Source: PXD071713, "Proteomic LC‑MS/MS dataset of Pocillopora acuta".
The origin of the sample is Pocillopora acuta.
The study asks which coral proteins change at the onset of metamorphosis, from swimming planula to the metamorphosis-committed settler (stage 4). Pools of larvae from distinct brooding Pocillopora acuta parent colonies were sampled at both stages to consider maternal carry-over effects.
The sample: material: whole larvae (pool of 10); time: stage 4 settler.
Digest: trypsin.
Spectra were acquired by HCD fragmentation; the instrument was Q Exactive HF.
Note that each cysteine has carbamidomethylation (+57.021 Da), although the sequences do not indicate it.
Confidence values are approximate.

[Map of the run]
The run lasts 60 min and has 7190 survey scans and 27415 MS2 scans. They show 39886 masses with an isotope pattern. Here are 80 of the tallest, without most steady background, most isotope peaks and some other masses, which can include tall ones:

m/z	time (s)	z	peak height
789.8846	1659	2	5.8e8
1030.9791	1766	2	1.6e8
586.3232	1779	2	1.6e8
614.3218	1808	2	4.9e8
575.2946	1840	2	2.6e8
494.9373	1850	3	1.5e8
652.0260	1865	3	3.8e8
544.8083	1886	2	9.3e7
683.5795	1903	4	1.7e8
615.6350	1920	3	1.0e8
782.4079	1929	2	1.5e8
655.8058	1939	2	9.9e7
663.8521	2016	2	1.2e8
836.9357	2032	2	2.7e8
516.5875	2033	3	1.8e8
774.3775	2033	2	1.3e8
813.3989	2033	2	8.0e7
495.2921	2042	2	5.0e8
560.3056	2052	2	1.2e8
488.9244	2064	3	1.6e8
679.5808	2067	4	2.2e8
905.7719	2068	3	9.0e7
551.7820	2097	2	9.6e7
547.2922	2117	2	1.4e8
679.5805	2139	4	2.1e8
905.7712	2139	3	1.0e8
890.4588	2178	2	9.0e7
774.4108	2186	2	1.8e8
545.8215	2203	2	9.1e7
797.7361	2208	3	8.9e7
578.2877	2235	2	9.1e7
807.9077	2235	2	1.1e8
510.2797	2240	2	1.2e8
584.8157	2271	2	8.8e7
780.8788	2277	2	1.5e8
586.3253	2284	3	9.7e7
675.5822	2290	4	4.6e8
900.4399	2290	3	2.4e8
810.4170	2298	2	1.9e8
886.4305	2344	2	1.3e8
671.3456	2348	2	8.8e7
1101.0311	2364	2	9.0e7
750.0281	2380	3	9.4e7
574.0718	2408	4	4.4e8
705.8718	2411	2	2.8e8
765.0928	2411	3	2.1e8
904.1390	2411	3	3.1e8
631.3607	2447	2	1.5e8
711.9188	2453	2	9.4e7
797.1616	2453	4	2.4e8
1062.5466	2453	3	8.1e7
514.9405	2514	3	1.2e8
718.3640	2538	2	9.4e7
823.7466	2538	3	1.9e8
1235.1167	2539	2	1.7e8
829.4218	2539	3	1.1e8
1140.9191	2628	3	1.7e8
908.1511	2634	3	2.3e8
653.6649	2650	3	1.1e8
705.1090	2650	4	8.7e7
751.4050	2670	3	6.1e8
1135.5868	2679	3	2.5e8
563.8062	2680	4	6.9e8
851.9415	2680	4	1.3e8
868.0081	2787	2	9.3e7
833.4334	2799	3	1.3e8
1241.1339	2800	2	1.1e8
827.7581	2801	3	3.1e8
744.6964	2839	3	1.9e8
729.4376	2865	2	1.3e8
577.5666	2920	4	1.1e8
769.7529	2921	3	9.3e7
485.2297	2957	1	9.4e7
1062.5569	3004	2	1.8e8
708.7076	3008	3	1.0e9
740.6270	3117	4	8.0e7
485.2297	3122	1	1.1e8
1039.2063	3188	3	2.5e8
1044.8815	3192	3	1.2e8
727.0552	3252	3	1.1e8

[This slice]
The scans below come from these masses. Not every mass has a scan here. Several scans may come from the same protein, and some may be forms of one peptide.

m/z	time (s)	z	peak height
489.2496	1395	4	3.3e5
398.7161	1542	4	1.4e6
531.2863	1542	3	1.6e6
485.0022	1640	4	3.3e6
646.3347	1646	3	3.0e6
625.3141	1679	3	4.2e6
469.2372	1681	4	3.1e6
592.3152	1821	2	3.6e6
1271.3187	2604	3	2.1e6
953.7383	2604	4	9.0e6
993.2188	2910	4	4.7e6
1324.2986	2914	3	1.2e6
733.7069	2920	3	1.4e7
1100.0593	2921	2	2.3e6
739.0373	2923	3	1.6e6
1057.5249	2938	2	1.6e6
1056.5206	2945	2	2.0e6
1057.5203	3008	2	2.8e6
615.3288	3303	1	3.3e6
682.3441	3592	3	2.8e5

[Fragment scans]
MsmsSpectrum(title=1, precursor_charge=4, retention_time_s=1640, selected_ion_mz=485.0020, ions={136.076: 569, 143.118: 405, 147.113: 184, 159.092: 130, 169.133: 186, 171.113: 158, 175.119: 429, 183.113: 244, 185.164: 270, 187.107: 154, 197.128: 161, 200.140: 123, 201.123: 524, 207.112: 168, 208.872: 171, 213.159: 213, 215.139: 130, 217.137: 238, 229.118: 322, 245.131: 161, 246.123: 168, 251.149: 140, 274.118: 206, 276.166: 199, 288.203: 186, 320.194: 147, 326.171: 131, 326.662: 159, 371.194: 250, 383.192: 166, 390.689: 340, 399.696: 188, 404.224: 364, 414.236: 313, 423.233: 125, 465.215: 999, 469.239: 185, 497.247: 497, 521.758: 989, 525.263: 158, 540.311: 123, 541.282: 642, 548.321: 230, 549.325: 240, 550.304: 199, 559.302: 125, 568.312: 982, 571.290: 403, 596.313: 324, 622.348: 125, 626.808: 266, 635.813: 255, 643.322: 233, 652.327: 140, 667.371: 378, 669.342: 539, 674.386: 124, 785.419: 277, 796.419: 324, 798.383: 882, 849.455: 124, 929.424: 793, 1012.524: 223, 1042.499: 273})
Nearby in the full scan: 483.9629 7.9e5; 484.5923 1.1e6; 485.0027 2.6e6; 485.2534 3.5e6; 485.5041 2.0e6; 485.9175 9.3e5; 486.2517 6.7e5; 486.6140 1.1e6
Peak identities: y1 175.119, y2 276.166, y3 404.224, y4 541.282, y5 669.342, y6 798.383, y6++ 399.696, y7 929.424, y7++ 465.215, y8 1042.499, y8++ 521.758, y9++ 571.290, y10++ 635.813, b2 200.140, b4 414.236, b6 568.312, b7 667.371, b8 796.419, y5-H2O++ 326.171, y5-NH3++ 326.662, y6-H2O++ 390.689, y10-H2O++ 626.808, b2-NH3 183.113, a6 540.311, int. VP-CO 169.133, int. VL-CO 185.164, int. VP 197.128, int. VE-CO 201.123, int. VL 213.159, int. LM-CO 217.137, int. VE 229.118, int. LM 245.131, int. PGVE 383.192
Top candidate: AKDVPGVEVLMEQHQTR
ID confidence: firm, 99%
Close rivals: none close
Protein: Spectrin beta chain (PMEA_00014507, A0AAU9X0S5, Pocillopora meandrina)

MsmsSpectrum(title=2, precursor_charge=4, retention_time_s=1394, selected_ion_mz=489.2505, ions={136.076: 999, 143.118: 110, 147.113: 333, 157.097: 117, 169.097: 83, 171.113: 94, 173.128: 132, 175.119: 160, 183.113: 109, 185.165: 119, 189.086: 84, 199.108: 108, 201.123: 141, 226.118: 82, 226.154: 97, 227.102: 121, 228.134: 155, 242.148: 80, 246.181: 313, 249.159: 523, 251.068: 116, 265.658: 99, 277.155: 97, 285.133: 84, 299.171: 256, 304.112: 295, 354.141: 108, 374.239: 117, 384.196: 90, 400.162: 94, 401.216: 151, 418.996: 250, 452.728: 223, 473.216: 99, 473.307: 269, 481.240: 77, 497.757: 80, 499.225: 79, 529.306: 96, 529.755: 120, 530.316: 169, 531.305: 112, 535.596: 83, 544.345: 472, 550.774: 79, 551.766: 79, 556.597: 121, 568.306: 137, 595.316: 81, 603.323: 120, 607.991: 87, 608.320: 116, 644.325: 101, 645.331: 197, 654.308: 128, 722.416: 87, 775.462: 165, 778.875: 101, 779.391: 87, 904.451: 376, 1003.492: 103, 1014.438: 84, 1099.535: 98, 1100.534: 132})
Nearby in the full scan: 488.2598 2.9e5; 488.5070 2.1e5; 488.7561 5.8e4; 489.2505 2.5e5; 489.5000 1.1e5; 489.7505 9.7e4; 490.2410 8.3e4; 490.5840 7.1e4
Peak identities: y1 175.119, y7++ 473.216, y8++ 529.755, b6 568.306, y8-CH4SO++ 497.757, b2-NH3 183.113, b4-NH3++ 199.108, b8-NH3 779.391
Top candidate: AKDVPGVEVLM(ox)EQHQTR selected as M+1
ID confidence: tentative, 40%
Close rivals: none close
Protein: Spectrin beta chain (PMEA_00014507, A0AAU9X0S5, Pocillopora meandrina), if the peptide is right

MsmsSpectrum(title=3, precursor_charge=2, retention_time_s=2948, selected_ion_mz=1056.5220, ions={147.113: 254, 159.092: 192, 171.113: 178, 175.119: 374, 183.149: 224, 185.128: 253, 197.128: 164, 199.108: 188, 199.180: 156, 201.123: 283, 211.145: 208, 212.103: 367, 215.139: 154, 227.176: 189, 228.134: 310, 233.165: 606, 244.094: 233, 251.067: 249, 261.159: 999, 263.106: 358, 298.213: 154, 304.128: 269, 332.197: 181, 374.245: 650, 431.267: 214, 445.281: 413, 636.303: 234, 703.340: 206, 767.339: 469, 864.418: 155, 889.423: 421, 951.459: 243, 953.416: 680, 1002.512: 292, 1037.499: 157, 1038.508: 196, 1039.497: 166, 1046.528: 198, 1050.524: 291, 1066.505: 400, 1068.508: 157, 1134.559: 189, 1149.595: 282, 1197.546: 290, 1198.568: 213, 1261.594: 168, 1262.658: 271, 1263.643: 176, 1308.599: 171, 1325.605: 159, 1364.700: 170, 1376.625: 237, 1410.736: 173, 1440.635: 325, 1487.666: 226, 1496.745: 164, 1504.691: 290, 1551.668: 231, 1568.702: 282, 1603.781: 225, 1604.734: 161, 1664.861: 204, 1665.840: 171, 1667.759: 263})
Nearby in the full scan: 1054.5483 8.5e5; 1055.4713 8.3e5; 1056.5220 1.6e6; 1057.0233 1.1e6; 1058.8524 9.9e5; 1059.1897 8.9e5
Peak identities: y1 147.113, y5 636.303, y6 767.339, y7 953.416, y8 1066.505, y9 1197.546, y10 1325.605, y11 1440.635, y12 1568.702, y13 1667.759, b2 261.159, b3 374.245, b4 445.281, b9 1046.528, y6-CH4SO 703.340, y7-CH4SO 889.423, y8-CH4SO 1002.512, y11-CH4SO 1376.625, y12-CH4SO 1504.691, y12-NH3 1551.668, a2 233.165, int. LLA 298.213, imm(W) 159.092
Top candidate: FLLAVQDQMLWMNDM(ox)LK
ID confidence: firm, 98%
Close rivals: none close
Protein: Spectrin beta chain (PMEA_00014507, A0AAU9X0S5, Pocillopora meandrina)

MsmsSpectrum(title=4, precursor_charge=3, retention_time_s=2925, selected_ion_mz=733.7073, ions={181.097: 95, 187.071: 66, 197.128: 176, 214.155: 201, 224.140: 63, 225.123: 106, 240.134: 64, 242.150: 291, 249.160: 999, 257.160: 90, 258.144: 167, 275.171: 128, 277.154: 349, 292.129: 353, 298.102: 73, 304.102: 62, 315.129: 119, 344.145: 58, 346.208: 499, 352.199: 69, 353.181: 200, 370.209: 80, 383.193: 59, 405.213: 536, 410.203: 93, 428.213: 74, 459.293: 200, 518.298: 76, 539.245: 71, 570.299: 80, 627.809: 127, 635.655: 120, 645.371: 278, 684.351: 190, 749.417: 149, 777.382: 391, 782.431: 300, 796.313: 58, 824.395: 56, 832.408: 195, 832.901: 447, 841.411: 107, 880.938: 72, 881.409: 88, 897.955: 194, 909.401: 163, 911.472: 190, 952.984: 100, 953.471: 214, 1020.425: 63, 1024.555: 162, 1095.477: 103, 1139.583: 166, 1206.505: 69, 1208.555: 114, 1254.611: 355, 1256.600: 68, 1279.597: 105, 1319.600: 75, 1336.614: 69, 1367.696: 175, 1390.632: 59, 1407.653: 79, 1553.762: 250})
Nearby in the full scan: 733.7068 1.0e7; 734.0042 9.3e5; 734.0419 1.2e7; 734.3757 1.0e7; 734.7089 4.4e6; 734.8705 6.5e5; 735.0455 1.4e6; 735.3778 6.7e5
Peak identities: y2 275.171, y3 346.208, y4 459.293, y5 645.371, y6 782.431, y7 911.472, y8 1024.555, y9 1139.583, y9++ 570.299, y10 1254.611, y10++ 627.809, y11 1367.696, y11++ 684.351, y13 1553.762, y13++ 777.382, y14++ 841.411, y15++ 897.955, b2 277.154, b3 405.213, b4 518.298, y2-H2O 257.160, y2-NH3 258.144, y14-NH3++ 832.901, y16-H2O++ 952.984, y16-NH3++ 953.471, a2 249.160, int. GE 187.071, int. QL-CO 214.155, int. QL 242.150, int. YQ 292.129, int. QGE 315.129, int. IDD 344.145, int. QLQ 370.209, int. LQGE 428.213
Top candidate: LYQLQGEIDDLEHWIAQK
ID confidence: firm, 99%
Close rivals: none close
Protein: Spectrin beta chain (PMEA_00014507, A0AAU9X0S5, Pocillopora meandrina)

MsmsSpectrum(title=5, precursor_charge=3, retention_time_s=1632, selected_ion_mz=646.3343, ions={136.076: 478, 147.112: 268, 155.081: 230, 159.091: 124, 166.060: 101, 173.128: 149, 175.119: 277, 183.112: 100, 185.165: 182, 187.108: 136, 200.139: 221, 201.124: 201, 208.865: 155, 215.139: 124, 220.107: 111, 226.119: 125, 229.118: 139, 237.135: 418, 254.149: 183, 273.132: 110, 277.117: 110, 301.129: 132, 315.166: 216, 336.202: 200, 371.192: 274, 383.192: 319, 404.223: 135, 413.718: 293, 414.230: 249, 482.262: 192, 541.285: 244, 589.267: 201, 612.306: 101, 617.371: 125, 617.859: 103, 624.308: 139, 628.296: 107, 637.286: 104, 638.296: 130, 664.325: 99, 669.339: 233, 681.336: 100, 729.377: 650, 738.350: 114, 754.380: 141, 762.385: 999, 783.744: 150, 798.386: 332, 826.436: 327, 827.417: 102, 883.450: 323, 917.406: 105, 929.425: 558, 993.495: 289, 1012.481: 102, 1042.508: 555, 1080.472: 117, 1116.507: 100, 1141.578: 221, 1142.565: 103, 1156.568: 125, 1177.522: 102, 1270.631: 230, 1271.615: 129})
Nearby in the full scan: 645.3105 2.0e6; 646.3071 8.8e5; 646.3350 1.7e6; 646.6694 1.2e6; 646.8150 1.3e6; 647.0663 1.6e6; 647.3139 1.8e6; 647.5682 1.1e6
Same neutral mass as scan 1, in a different charge state and at about the same time. The peaks in common include scan 1's b4, y1, y3, y4, y5, y6, y7 and y8.
Peak identities: y1 175.119, y3 404.223, y4 541.285, y5 669.339, y6 798.386, y7 929.425, y8 1042.508, y9 1141.578, y10 1270.631, y13++ 762.385, b2 200.139, b3 315.166, b4 414.230, b2-NH3 183.112, int. VPG 254.149, int. PGVE 383.192, int. PGVEV 482.262
Top candidate: AKDVPGVEVLMEQHQTR
ID confidence: firm, 99%
Close rivals: none close
Protein: Spectrin beta chain (PMEA_00014507, A0AAU9X0S5, Pocillopora meandrina)

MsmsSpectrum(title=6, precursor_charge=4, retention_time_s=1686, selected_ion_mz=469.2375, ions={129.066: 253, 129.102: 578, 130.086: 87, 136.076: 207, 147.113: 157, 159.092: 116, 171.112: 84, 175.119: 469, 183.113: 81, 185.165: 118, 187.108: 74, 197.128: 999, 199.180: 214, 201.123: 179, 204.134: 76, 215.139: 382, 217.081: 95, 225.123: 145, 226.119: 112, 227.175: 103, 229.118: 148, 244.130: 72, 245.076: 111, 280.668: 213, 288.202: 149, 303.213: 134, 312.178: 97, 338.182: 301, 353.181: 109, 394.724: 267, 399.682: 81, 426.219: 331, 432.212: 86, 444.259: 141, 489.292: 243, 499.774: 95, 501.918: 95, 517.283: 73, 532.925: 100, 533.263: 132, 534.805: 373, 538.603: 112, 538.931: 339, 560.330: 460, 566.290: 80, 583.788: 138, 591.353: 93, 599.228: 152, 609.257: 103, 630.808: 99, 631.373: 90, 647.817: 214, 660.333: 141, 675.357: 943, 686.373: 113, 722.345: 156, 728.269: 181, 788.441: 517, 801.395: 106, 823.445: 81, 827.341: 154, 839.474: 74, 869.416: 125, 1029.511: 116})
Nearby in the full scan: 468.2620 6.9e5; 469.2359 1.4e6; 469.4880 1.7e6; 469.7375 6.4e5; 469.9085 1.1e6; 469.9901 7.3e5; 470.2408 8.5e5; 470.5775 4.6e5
Peak identities: y1 175.119, y2 303.213, y3 489.292, y4 560.330, y4++ 280.668, y5 675.357, y5++ 338.182, y6 788.441, y6++ 394.724, y7++ 444.259, y9++ 566.290, y10++ 630.808, y12+++ 501.918, y8-H2O++ 499.774, b2-H2O 225.123, b3-H2O 353.181, a2 215.139, imm(W) 159.092
Top candidate: EIQDKEDEVLDAWKR
ID confidence: firm, 99%
Close rivals: none close
Protein: Spectrin beta chain (PMEA_00014507, A0AAU9X0S5, Pocillopora meandrina)

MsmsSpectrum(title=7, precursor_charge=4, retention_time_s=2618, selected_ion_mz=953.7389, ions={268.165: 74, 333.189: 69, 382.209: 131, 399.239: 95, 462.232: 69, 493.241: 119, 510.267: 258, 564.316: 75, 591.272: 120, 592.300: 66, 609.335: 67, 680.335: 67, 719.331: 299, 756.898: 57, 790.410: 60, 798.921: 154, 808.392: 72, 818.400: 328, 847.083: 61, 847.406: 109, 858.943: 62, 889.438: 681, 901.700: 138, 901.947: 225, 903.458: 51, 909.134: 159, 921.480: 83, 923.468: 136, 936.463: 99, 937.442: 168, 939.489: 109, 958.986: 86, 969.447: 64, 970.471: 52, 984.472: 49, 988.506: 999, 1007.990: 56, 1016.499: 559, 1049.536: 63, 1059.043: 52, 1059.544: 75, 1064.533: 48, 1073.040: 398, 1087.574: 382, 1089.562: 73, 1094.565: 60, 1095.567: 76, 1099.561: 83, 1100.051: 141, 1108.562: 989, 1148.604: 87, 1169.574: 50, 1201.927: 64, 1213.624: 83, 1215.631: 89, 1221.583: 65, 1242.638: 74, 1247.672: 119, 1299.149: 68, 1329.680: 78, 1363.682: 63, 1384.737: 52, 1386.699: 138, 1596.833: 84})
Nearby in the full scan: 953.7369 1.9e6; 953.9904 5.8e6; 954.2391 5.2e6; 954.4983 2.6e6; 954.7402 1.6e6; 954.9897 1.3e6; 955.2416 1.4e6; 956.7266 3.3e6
Peak identities: y3 333.189, y4 462.232, y5 591.272, y6 719.331, y7 818.400, y8 889.438, y9 988.506, y10 1087.574, y11 1215.631, y12 1329.680, y13 1386.699, y15 1596.833, y15++ 798.921, b6 680.335, b7 808.392, b8 921.480, b9 1049.536, b10 1148.604, b11 1247.672, b12 1384.737, b13++ 756.898, b15++ 858.943, b16++ 923.468, b17++ 958.986, b18++ 1016.499, b19++ 1073.040, b20++ 1108.562, b22++ 1213.624, b24++ 1299.149, b25+++ 909.134, y15-NH3++ 790.410, y18-H2O++ 939.489, b18-NH3++ 1007.990, b19-NH3++ 1064.533, b20-H2O++ 1099.561, b20-NH3++ 1100.051, int. PLG 268.165, int. PLGN 382.209, int. PLGNQ 510.267, int. PLGNQV 609.335
Top candidate: DLNSLHQLQVVHQGFEADLAPLGNQVVAVQEEASR
ID confidence: firm, 99%
Close rivals: none close
Protein: Spectrin beta chain (PMEA_00014507, A0AAU9X0S5, Pocillopora meandrina)

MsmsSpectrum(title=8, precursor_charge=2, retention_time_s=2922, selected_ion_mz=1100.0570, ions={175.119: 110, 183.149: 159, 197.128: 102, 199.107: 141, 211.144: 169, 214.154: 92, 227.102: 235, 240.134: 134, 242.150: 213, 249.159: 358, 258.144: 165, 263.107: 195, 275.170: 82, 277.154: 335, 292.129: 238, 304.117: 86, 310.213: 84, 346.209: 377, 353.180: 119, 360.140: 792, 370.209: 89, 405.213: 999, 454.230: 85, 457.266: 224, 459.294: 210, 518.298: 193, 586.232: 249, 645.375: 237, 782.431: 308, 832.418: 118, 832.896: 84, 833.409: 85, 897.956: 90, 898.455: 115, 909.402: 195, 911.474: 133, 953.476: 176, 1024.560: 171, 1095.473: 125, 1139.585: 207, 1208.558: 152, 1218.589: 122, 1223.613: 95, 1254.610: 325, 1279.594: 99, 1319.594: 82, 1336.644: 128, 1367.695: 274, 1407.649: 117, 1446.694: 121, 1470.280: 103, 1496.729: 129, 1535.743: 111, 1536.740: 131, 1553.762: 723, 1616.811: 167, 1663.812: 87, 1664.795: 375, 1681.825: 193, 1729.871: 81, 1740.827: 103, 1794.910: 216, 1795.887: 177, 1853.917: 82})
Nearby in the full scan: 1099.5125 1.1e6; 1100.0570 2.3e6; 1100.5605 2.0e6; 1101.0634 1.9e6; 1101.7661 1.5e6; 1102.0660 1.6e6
The same neutral mass as scan 4, in a different charge state and at about the same time. The peaks in common include that scan's y6, y7, y8, y9, y10, y11, y13 and y15++.
Peak identities: y2 275.170, y3 346.209, y4 459.294, y5 645.375, y6 782.431, y7 911.474, y8 1024.560, y9 1139.585, y10 1254.610, y11 1367.695, y12 1496.729, y13 1553.762, y14 1681.825, y15 1794.910, y15++ 897.956, b2 277.154, b3 405.213, b4 518.298, b7 832.418, b14 1740.827, b15 1853.917, y2-NH3 258.144, y13-H2O 1535.743, y14-H2O 1663.812, y14-NH3 1664.795, y14-NH3++ 832.896, y16-NH3++ 953.476, b13-H2O 1536.740, a2 249.159, int. QL-CO 214.154, int. QL 242.150, int. YQ 292.129, int. QLQ 370.209, y15++ iso1 898.455
Top candidate: LYQLQGEIDDLEHWIAQK
ID confidence: firm, 99%
Close rivals: none close
Protein: Spectrin beta chain (PMEA_00014507, A0AAU9X0S5, Pocillopora meandrina)

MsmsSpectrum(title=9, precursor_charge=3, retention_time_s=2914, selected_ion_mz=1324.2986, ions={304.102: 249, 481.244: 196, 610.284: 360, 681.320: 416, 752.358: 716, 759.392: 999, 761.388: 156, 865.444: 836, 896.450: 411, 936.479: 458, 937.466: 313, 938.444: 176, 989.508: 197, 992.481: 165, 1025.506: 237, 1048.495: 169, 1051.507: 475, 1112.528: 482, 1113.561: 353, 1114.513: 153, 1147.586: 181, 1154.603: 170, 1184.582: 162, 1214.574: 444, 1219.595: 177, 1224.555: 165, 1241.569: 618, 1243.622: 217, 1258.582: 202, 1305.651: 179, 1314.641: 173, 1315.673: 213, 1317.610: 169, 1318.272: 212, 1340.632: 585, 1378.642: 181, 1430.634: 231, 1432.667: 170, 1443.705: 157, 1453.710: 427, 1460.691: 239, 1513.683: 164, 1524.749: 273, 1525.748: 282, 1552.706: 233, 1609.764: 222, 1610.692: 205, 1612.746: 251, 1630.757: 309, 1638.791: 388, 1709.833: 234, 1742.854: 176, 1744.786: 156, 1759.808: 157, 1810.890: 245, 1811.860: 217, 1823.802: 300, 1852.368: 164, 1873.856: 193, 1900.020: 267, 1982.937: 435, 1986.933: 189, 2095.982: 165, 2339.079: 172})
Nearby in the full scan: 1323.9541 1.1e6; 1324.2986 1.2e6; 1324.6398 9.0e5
Peak identities: y7 759.392, y8 896.450, y9 1025.506, y10 1112.528, y11 1241.569, y12 1340.632, y13 1453.710, y14 1524.749, y15 1638.791, y16 1709.833, y17 1810.890, y19 1982.937, y20 2095.982, y20++ 1048.495, y22 2339.079, y23++ 1219.595, y29++ 1552.706, b4 481.244, b5 610.284, b6 681.320, b7 752.358, b8 865.444, b9 936.479, b10 1051.507, b11 1214.574, b13 1430.634, b15 1630.757, b16 1744.786, b17 1873.856, b18 1986.933, b24++ 1258.582, y11-NH3 1224.555, b14-H2O 1513.683, b15-H2O 1612.746, precursor-H2O+++ 1317.610, y14 iso1 1525.748
Top candidate: HETLEAAIADYSETVNELGDTANALVESEHPESEAVK selected as M+2
ID confidence: firm, 99%
Close rivals: none close
Protein: Spectrin beta chain (PMEA_00014507, A0AAU9X0S5, Pocillopora meandrina)

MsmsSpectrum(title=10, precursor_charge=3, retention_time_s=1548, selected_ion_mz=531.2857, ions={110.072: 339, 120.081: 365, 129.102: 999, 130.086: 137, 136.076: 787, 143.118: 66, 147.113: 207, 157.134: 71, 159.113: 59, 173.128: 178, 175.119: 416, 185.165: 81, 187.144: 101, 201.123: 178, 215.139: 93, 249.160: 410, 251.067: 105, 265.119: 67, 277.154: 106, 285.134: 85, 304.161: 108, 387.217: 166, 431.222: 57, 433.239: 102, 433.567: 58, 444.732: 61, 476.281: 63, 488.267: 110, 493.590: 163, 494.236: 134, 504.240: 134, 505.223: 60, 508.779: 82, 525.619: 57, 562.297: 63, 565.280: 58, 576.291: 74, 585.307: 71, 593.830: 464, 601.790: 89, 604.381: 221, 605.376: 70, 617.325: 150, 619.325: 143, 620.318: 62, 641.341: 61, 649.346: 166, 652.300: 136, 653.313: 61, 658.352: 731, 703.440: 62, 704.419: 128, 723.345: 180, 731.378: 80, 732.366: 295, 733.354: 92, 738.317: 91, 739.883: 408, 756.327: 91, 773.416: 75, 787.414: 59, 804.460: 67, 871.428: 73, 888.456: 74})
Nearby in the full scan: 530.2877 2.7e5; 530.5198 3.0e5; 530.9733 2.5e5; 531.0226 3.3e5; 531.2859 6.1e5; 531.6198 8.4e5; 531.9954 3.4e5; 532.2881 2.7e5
Peak identities: y1 175.119, y6++ 387.217, y7 888.456, y7++ 444.732, y8++ 508.779, y10++ 593.830, y11++ 658.352, y12++ 739.883, y12+++ 493.590, b2 277.154, y7-NH3 871.428, y11-H2O++ 649.346, y12-NH3++ 731.378, a2 249.160, imm(Y) 136.076
Top candidate: LYEGLKDLAEERR
ID confidence: firm, 99%
Close rivals: none close
Protein: Spectrin beta chain (PMEA_00014507, A0AAU9X0S5, Pocillopora meandrina)

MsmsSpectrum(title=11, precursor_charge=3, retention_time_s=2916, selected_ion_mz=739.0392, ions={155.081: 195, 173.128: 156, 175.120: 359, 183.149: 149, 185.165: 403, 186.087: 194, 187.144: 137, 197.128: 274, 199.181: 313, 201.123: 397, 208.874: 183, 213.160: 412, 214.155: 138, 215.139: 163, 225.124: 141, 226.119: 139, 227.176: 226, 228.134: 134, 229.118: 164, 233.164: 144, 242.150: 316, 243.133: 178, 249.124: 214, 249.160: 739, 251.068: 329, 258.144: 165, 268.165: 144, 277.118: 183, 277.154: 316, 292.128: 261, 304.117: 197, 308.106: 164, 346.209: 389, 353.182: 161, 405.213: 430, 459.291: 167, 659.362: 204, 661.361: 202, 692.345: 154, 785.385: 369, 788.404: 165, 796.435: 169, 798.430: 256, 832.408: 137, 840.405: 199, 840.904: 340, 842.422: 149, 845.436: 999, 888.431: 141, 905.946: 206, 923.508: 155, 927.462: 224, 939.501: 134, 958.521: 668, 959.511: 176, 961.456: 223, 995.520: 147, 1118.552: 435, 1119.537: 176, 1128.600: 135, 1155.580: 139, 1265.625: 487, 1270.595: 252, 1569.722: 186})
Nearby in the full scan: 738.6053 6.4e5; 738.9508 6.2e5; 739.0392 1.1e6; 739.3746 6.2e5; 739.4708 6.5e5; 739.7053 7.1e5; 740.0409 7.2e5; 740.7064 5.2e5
Relative to scan 4, the neutral mass is about 16.00 Da heavier. Recurring here: that scan's b2, b3, y3 and y4. Shifted by that mass: scan 4's y5 to 661.361, y6 to 798.430, y7 to 927.462, y9 to 1155.580, y10 to 1270.595.
Peak identities: y3 346.209, y4 459.291, y5 661.361, y6 798.430, y7 927.462, y9 1155.580, y10 1270.595, y11++ 692.345, y13++ 785.385, y15++ 905.946, b2 277.154, b3 405.213, b7 832.408, y2-NH3 258.144, y14-H2O++ 840.405, y14-NH3++ 840.904, y16-NH3++ 961.456, a2 249.160
Top candidate: LYQLQGEIDDLEHW(ox)IAQK
ID confidence: fair, 75%
Close rivals: none close
Protein: Spectrin beta chain (PMEA_00014507, A0AAU9X0S5, Pocillopora meandrina), if the peptide is right

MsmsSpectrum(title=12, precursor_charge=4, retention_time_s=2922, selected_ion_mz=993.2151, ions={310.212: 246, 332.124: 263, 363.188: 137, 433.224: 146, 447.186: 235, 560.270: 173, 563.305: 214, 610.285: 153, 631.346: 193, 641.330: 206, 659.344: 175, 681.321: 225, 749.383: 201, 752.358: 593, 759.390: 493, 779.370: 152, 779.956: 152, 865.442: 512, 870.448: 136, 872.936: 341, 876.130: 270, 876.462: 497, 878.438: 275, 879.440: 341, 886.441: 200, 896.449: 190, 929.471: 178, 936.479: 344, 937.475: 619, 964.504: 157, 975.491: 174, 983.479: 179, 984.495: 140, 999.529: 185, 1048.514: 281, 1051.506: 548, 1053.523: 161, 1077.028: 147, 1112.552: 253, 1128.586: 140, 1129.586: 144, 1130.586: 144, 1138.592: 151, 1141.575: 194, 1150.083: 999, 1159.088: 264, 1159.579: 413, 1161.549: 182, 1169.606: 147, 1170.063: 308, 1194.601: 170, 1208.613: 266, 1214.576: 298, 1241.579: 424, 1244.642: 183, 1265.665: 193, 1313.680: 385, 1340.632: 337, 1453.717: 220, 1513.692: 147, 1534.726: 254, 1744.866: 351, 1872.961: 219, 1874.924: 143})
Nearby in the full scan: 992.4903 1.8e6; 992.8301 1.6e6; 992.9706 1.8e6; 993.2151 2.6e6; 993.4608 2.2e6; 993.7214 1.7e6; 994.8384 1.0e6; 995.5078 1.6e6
Peak identities: y7 759.390, y8 896.449, y12 1340.632, y13 1453.717, y20++ 1048.514, y22++ 1170.063, b5 610.285, b6 681.321, b7 752.358, b8 865.442, b8++ 433.224, b9 936.479, b10 1051.506, b11 1214.576, y8-H2O 878.438, y22-NH3++ 1161.549, b14-H2O 1513.692, y8-H2O iso1 879.440, b9 iso1 937.475
Top candidate: HETLEAAIADYSETVNELGDTANALVESEHPESEAVK selected as M+1
ID confidence: fair, 70%
Close rivals: HETLEAAIADYSETVN(deam)ELGDTANALVESEHPESEAVK - speculative, 20%
Protein: Spectrin beta chain (PMEA_00014507, A0AAU9X0S5, Pocillopora meandrina)

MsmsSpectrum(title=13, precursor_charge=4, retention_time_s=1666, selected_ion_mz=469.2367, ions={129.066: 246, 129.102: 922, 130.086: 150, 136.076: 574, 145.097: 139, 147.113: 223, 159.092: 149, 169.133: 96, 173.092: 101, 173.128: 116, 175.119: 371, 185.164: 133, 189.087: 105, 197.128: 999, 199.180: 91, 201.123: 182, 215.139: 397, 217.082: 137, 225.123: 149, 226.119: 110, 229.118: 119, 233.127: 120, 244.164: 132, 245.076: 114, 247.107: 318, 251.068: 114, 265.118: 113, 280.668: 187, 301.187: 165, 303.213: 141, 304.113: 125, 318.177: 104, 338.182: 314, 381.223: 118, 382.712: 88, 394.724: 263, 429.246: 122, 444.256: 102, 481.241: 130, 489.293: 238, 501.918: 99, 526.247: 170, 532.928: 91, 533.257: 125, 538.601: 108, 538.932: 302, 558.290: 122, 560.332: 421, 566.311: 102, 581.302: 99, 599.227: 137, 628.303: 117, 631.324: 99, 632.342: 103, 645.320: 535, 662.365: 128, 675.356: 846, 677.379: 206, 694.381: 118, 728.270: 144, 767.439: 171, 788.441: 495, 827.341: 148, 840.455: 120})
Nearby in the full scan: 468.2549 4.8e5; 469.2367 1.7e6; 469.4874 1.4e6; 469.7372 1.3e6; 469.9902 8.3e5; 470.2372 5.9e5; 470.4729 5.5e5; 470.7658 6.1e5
Same precursor as scan 6 and at about the same time. Shared peaks include that scan's y4, y4++, y5, y5++, y6, y6++, y7++ and y12+++.
Peak identities: y1 175.119, y2 303.213, y3 489.293, y4 560.332, y4++ 280.668, y5 675.356, y5++ 338.182, y6 788.441, y6++ 394.724, y7++ 444.256, y12+++ 501.918, b2-H2O 225.123, a2 215.139, imm(W) 159.092
Top candidate: EIQDKEDEVLDAWKR
ID confidence: firm, 99%
Close rivals: none close
Protein: Spectrin beta chain (PMEA_00014507, A0AAU9X0S5, Pocillopora meandrina)

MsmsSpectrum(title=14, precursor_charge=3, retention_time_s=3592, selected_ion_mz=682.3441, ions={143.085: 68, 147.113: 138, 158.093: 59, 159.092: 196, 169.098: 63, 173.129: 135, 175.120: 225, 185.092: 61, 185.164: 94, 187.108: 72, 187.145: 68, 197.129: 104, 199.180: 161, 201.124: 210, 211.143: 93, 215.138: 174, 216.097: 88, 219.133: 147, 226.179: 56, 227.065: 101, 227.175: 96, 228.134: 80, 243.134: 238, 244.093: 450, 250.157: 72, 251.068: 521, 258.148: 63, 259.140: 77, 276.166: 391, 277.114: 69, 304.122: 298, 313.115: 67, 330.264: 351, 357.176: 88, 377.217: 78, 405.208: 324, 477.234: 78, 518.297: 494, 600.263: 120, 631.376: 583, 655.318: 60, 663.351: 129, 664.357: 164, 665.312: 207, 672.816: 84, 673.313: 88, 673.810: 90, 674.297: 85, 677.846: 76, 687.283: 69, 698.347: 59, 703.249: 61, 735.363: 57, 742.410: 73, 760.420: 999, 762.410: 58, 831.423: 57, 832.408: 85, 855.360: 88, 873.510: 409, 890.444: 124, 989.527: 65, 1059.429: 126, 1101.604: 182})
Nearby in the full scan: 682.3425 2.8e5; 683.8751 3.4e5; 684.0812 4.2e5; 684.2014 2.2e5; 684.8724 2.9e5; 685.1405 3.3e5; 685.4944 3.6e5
Peak identities: y1 175.120, y2 276.166, y3 405.208, y4 518.297, y5 631.376, y6 760.420, y7 873.510, y9 1101.604, b2 244.093, b3 357.176, b5 600.263, b6 687.283, b9 1059.429, y1-NH3 158.093, y2-NH3 259.140, y6-H2O 742.410, b2-NH3 227.065, b7-H2O 855.360, a2 216.097, int. LL-CO 199.180, int. LE-CO 215.138, int. LL 227.175, int. IN 228.134, int. LE 243.134, imm(W) 159.092
Top candidate: DQINESWADLLELIETR
ID confidence: firm, 99%
Close rivals: none close
Protein: Spectrin beta chain (PMEA_00014507, A0AAU9X0S5, Pocillopora meandrina)

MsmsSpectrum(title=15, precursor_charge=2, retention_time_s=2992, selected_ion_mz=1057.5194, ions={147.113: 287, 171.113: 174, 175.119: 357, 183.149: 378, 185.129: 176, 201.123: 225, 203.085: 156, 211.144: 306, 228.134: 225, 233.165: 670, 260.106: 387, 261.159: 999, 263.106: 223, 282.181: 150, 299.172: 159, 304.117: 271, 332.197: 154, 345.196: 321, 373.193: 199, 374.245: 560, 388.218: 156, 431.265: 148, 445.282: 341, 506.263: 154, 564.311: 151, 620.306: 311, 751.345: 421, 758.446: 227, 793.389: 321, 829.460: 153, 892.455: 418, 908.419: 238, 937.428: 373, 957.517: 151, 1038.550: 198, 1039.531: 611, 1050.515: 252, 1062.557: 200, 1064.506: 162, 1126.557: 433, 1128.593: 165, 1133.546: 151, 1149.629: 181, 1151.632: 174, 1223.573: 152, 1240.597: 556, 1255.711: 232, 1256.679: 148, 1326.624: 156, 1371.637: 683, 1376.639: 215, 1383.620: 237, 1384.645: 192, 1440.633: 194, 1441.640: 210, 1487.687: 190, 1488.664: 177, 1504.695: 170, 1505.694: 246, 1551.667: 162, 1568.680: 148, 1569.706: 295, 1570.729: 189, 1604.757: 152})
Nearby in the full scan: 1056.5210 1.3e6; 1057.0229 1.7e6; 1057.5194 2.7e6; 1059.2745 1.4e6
Peak identities: y1 147.113, y4 506.263, y5 620.306, y6 751.345, y7 937.428, y8 1050.515, y11 1440.633, y12 1568.680, b2 261.159, b3 374.245, b4 445.282, y9-CH4SO 1133.546, y11-CH4SO 1376.639, y12-CH4SO 1504.695, y12-NH3 1551.667, a2 233.165, int. AVQ 299.172, y11 iso1 1441.640, y12-CH4SO iso1 1505.694
Top candidate: FLLAVQDQM(ox)LWMNDMLK selected as M+2
ID confidence: firm, 99%
Close rivals: none close
Protein: Spectrin beta chain (PMEA_00014507, A0AAU9X0S5, Pocillopora meandrina)

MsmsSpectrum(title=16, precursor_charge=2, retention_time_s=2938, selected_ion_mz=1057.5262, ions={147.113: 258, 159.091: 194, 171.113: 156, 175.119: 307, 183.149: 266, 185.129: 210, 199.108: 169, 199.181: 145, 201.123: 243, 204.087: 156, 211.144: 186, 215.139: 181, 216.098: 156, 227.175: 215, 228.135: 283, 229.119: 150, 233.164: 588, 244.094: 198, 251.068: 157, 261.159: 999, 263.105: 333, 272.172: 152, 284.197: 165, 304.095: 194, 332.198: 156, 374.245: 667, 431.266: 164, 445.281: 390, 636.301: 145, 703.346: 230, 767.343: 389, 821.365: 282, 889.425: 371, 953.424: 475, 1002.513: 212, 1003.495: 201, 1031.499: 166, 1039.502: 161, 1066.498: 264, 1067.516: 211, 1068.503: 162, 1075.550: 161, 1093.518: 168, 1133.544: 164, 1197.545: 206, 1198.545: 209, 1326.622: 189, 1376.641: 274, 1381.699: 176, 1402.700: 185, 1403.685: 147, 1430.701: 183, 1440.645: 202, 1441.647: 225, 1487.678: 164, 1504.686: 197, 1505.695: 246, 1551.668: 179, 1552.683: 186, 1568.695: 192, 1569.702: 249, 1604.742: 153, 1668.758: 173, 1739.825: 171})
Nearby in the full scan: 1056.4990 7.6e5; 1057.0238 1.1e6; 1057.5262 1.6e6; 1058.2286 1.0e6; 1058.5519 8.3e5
Peak identities: y1 147.113, y5 636.301, y6 767.343, y7 953.424, y8 1066.498, y9 1197.545, y11 1440.645, y12 1568.695, b2 261.159, b3 374.245, b4 445.281, y6-CH4SO 703.346, y7-CH4SO 889.425, y8-CH4SO 1002.513, y9-CH4SO 1133.544, y11-CH4SO 1376.641, y12-CH4SO 1504.686, y12-NH3 1551.668, a2 233.164, int. LAV 284.197, imm(W) 159.091, y9 iso1 1198.545, y11 iso1 1441.647, y12-CH4SO iso1 1505.695, y12-NH3 iso1 1552.683, y12 iso1 1569.702
Top candidate: FLLAVQDQMLWMNDM(ox)LK selected as M+2
ID confidence: firm, 98%
Close rivals: none close
Protein: Spectrin beta chain (PMEA_00014507, A0AAU9X0S5, Pocillopora meandrina)

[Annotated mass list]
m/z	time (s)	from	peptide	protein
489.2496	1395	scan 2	AKDVPGVEVLM(ox)EQHQTR selected as M+1 (only a guess)	Spectrin beta chain (A0AAU9X0S5), if the peptide is right
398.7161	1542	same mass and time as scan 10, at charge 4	LYEGLKDLAEERR	Spectrin beta chain (A0AAU9X0S5)
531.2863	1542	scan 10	LYEGLKDLAEERR	Spectrin beta chain (A0AAU9X0S5)
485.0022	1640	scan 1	AKDVPGVEVLMEQHQTR	Spectrin beta chain (A0AAU9X0S5)
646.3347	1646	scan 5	AKDVPGVEVLMEQHQTR	Spectrin beta chain (A0AAU9X0S5)
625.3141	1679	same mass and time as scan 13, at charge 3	EIQDKEDEVLDAWKR	Spectrin beta chain (A0AAU9X0S5)
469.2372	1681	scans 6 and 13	EIQDKEDEVLDAWKR	Spectrin beta chain (A0AAU9X0S5)
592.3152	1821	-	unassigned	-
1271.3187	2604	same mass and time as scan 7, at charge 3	DLNSLHQLQVVHQGFEADLAPLGNQVVAVQEEASR	Spectrin beta chain (A0AAU9X0S5)
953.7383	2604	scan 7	DLNSLHQLQVVHQGFEADLAPLGNQVVAVQEEASR	Spectrin beta chain (A0AAU9X0S5)
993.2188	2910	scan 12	HETLEAAIADYSETVNELGDTANALVESEHPESEAVK selected as M+1 (uncertain)	Spectrin beta chain (A0AAU9X0S5)
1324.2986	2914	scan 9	HETLEAAIADYSETVNELGDTANALVESEHPESEAVK selected as M+2	Spectrin beta chain (A0AAU9X0S5)
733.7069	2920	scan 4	LYQLQGEIDDLEHWIAQK	Spectrin beta chain (A0AAU9X0S5)
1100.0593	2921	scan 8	LYQLQGEIDDLEHWIAQK	Spectrin beta chain (A0AAU9X0S5)
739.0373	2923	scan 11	LYQLQGEIDDLEHW(ox)IAQK (uncertain)	Spectrin beta chain (A0AAU9X0S5), if the peptide is right
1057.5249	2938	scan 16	FLLAVQDQMLWMNDM(ox)LK selected as M+2	Spectrin beta chain (A0AAU9X0S5)
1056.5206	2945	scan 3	FLLAVQDQMLWMNDM(ox)LK	Spectrin beta chain (A0AAU9X0S5)
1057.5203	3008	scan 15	FLLAVQDQM(ox)LWMNDMLK selected as M+2	Spectrin beta chain (A0AAU9X0S5)
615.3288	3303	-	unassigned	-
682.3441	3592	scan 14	DQINESWADLLELIETR	Spectrin beta chain (A0AAU9X0S5)

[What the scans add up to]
- Scans 1, 3, 4, 5, 6, 7, 8, 9, 10, 12, 13, 14, 15 and 16: 8 peptides of Spectrin beta chain (PMEA_00014507, A0AAU9X0S5, Pocillopora meandrina). These scans cover residues 1703-1739, 1748-1760, 1769-1786, 1850-1866, 1904-1938, 1950-1964, 1985-2001 and 2009-2025 of its 2393 residues. Scans 2 and 11 may belong here too.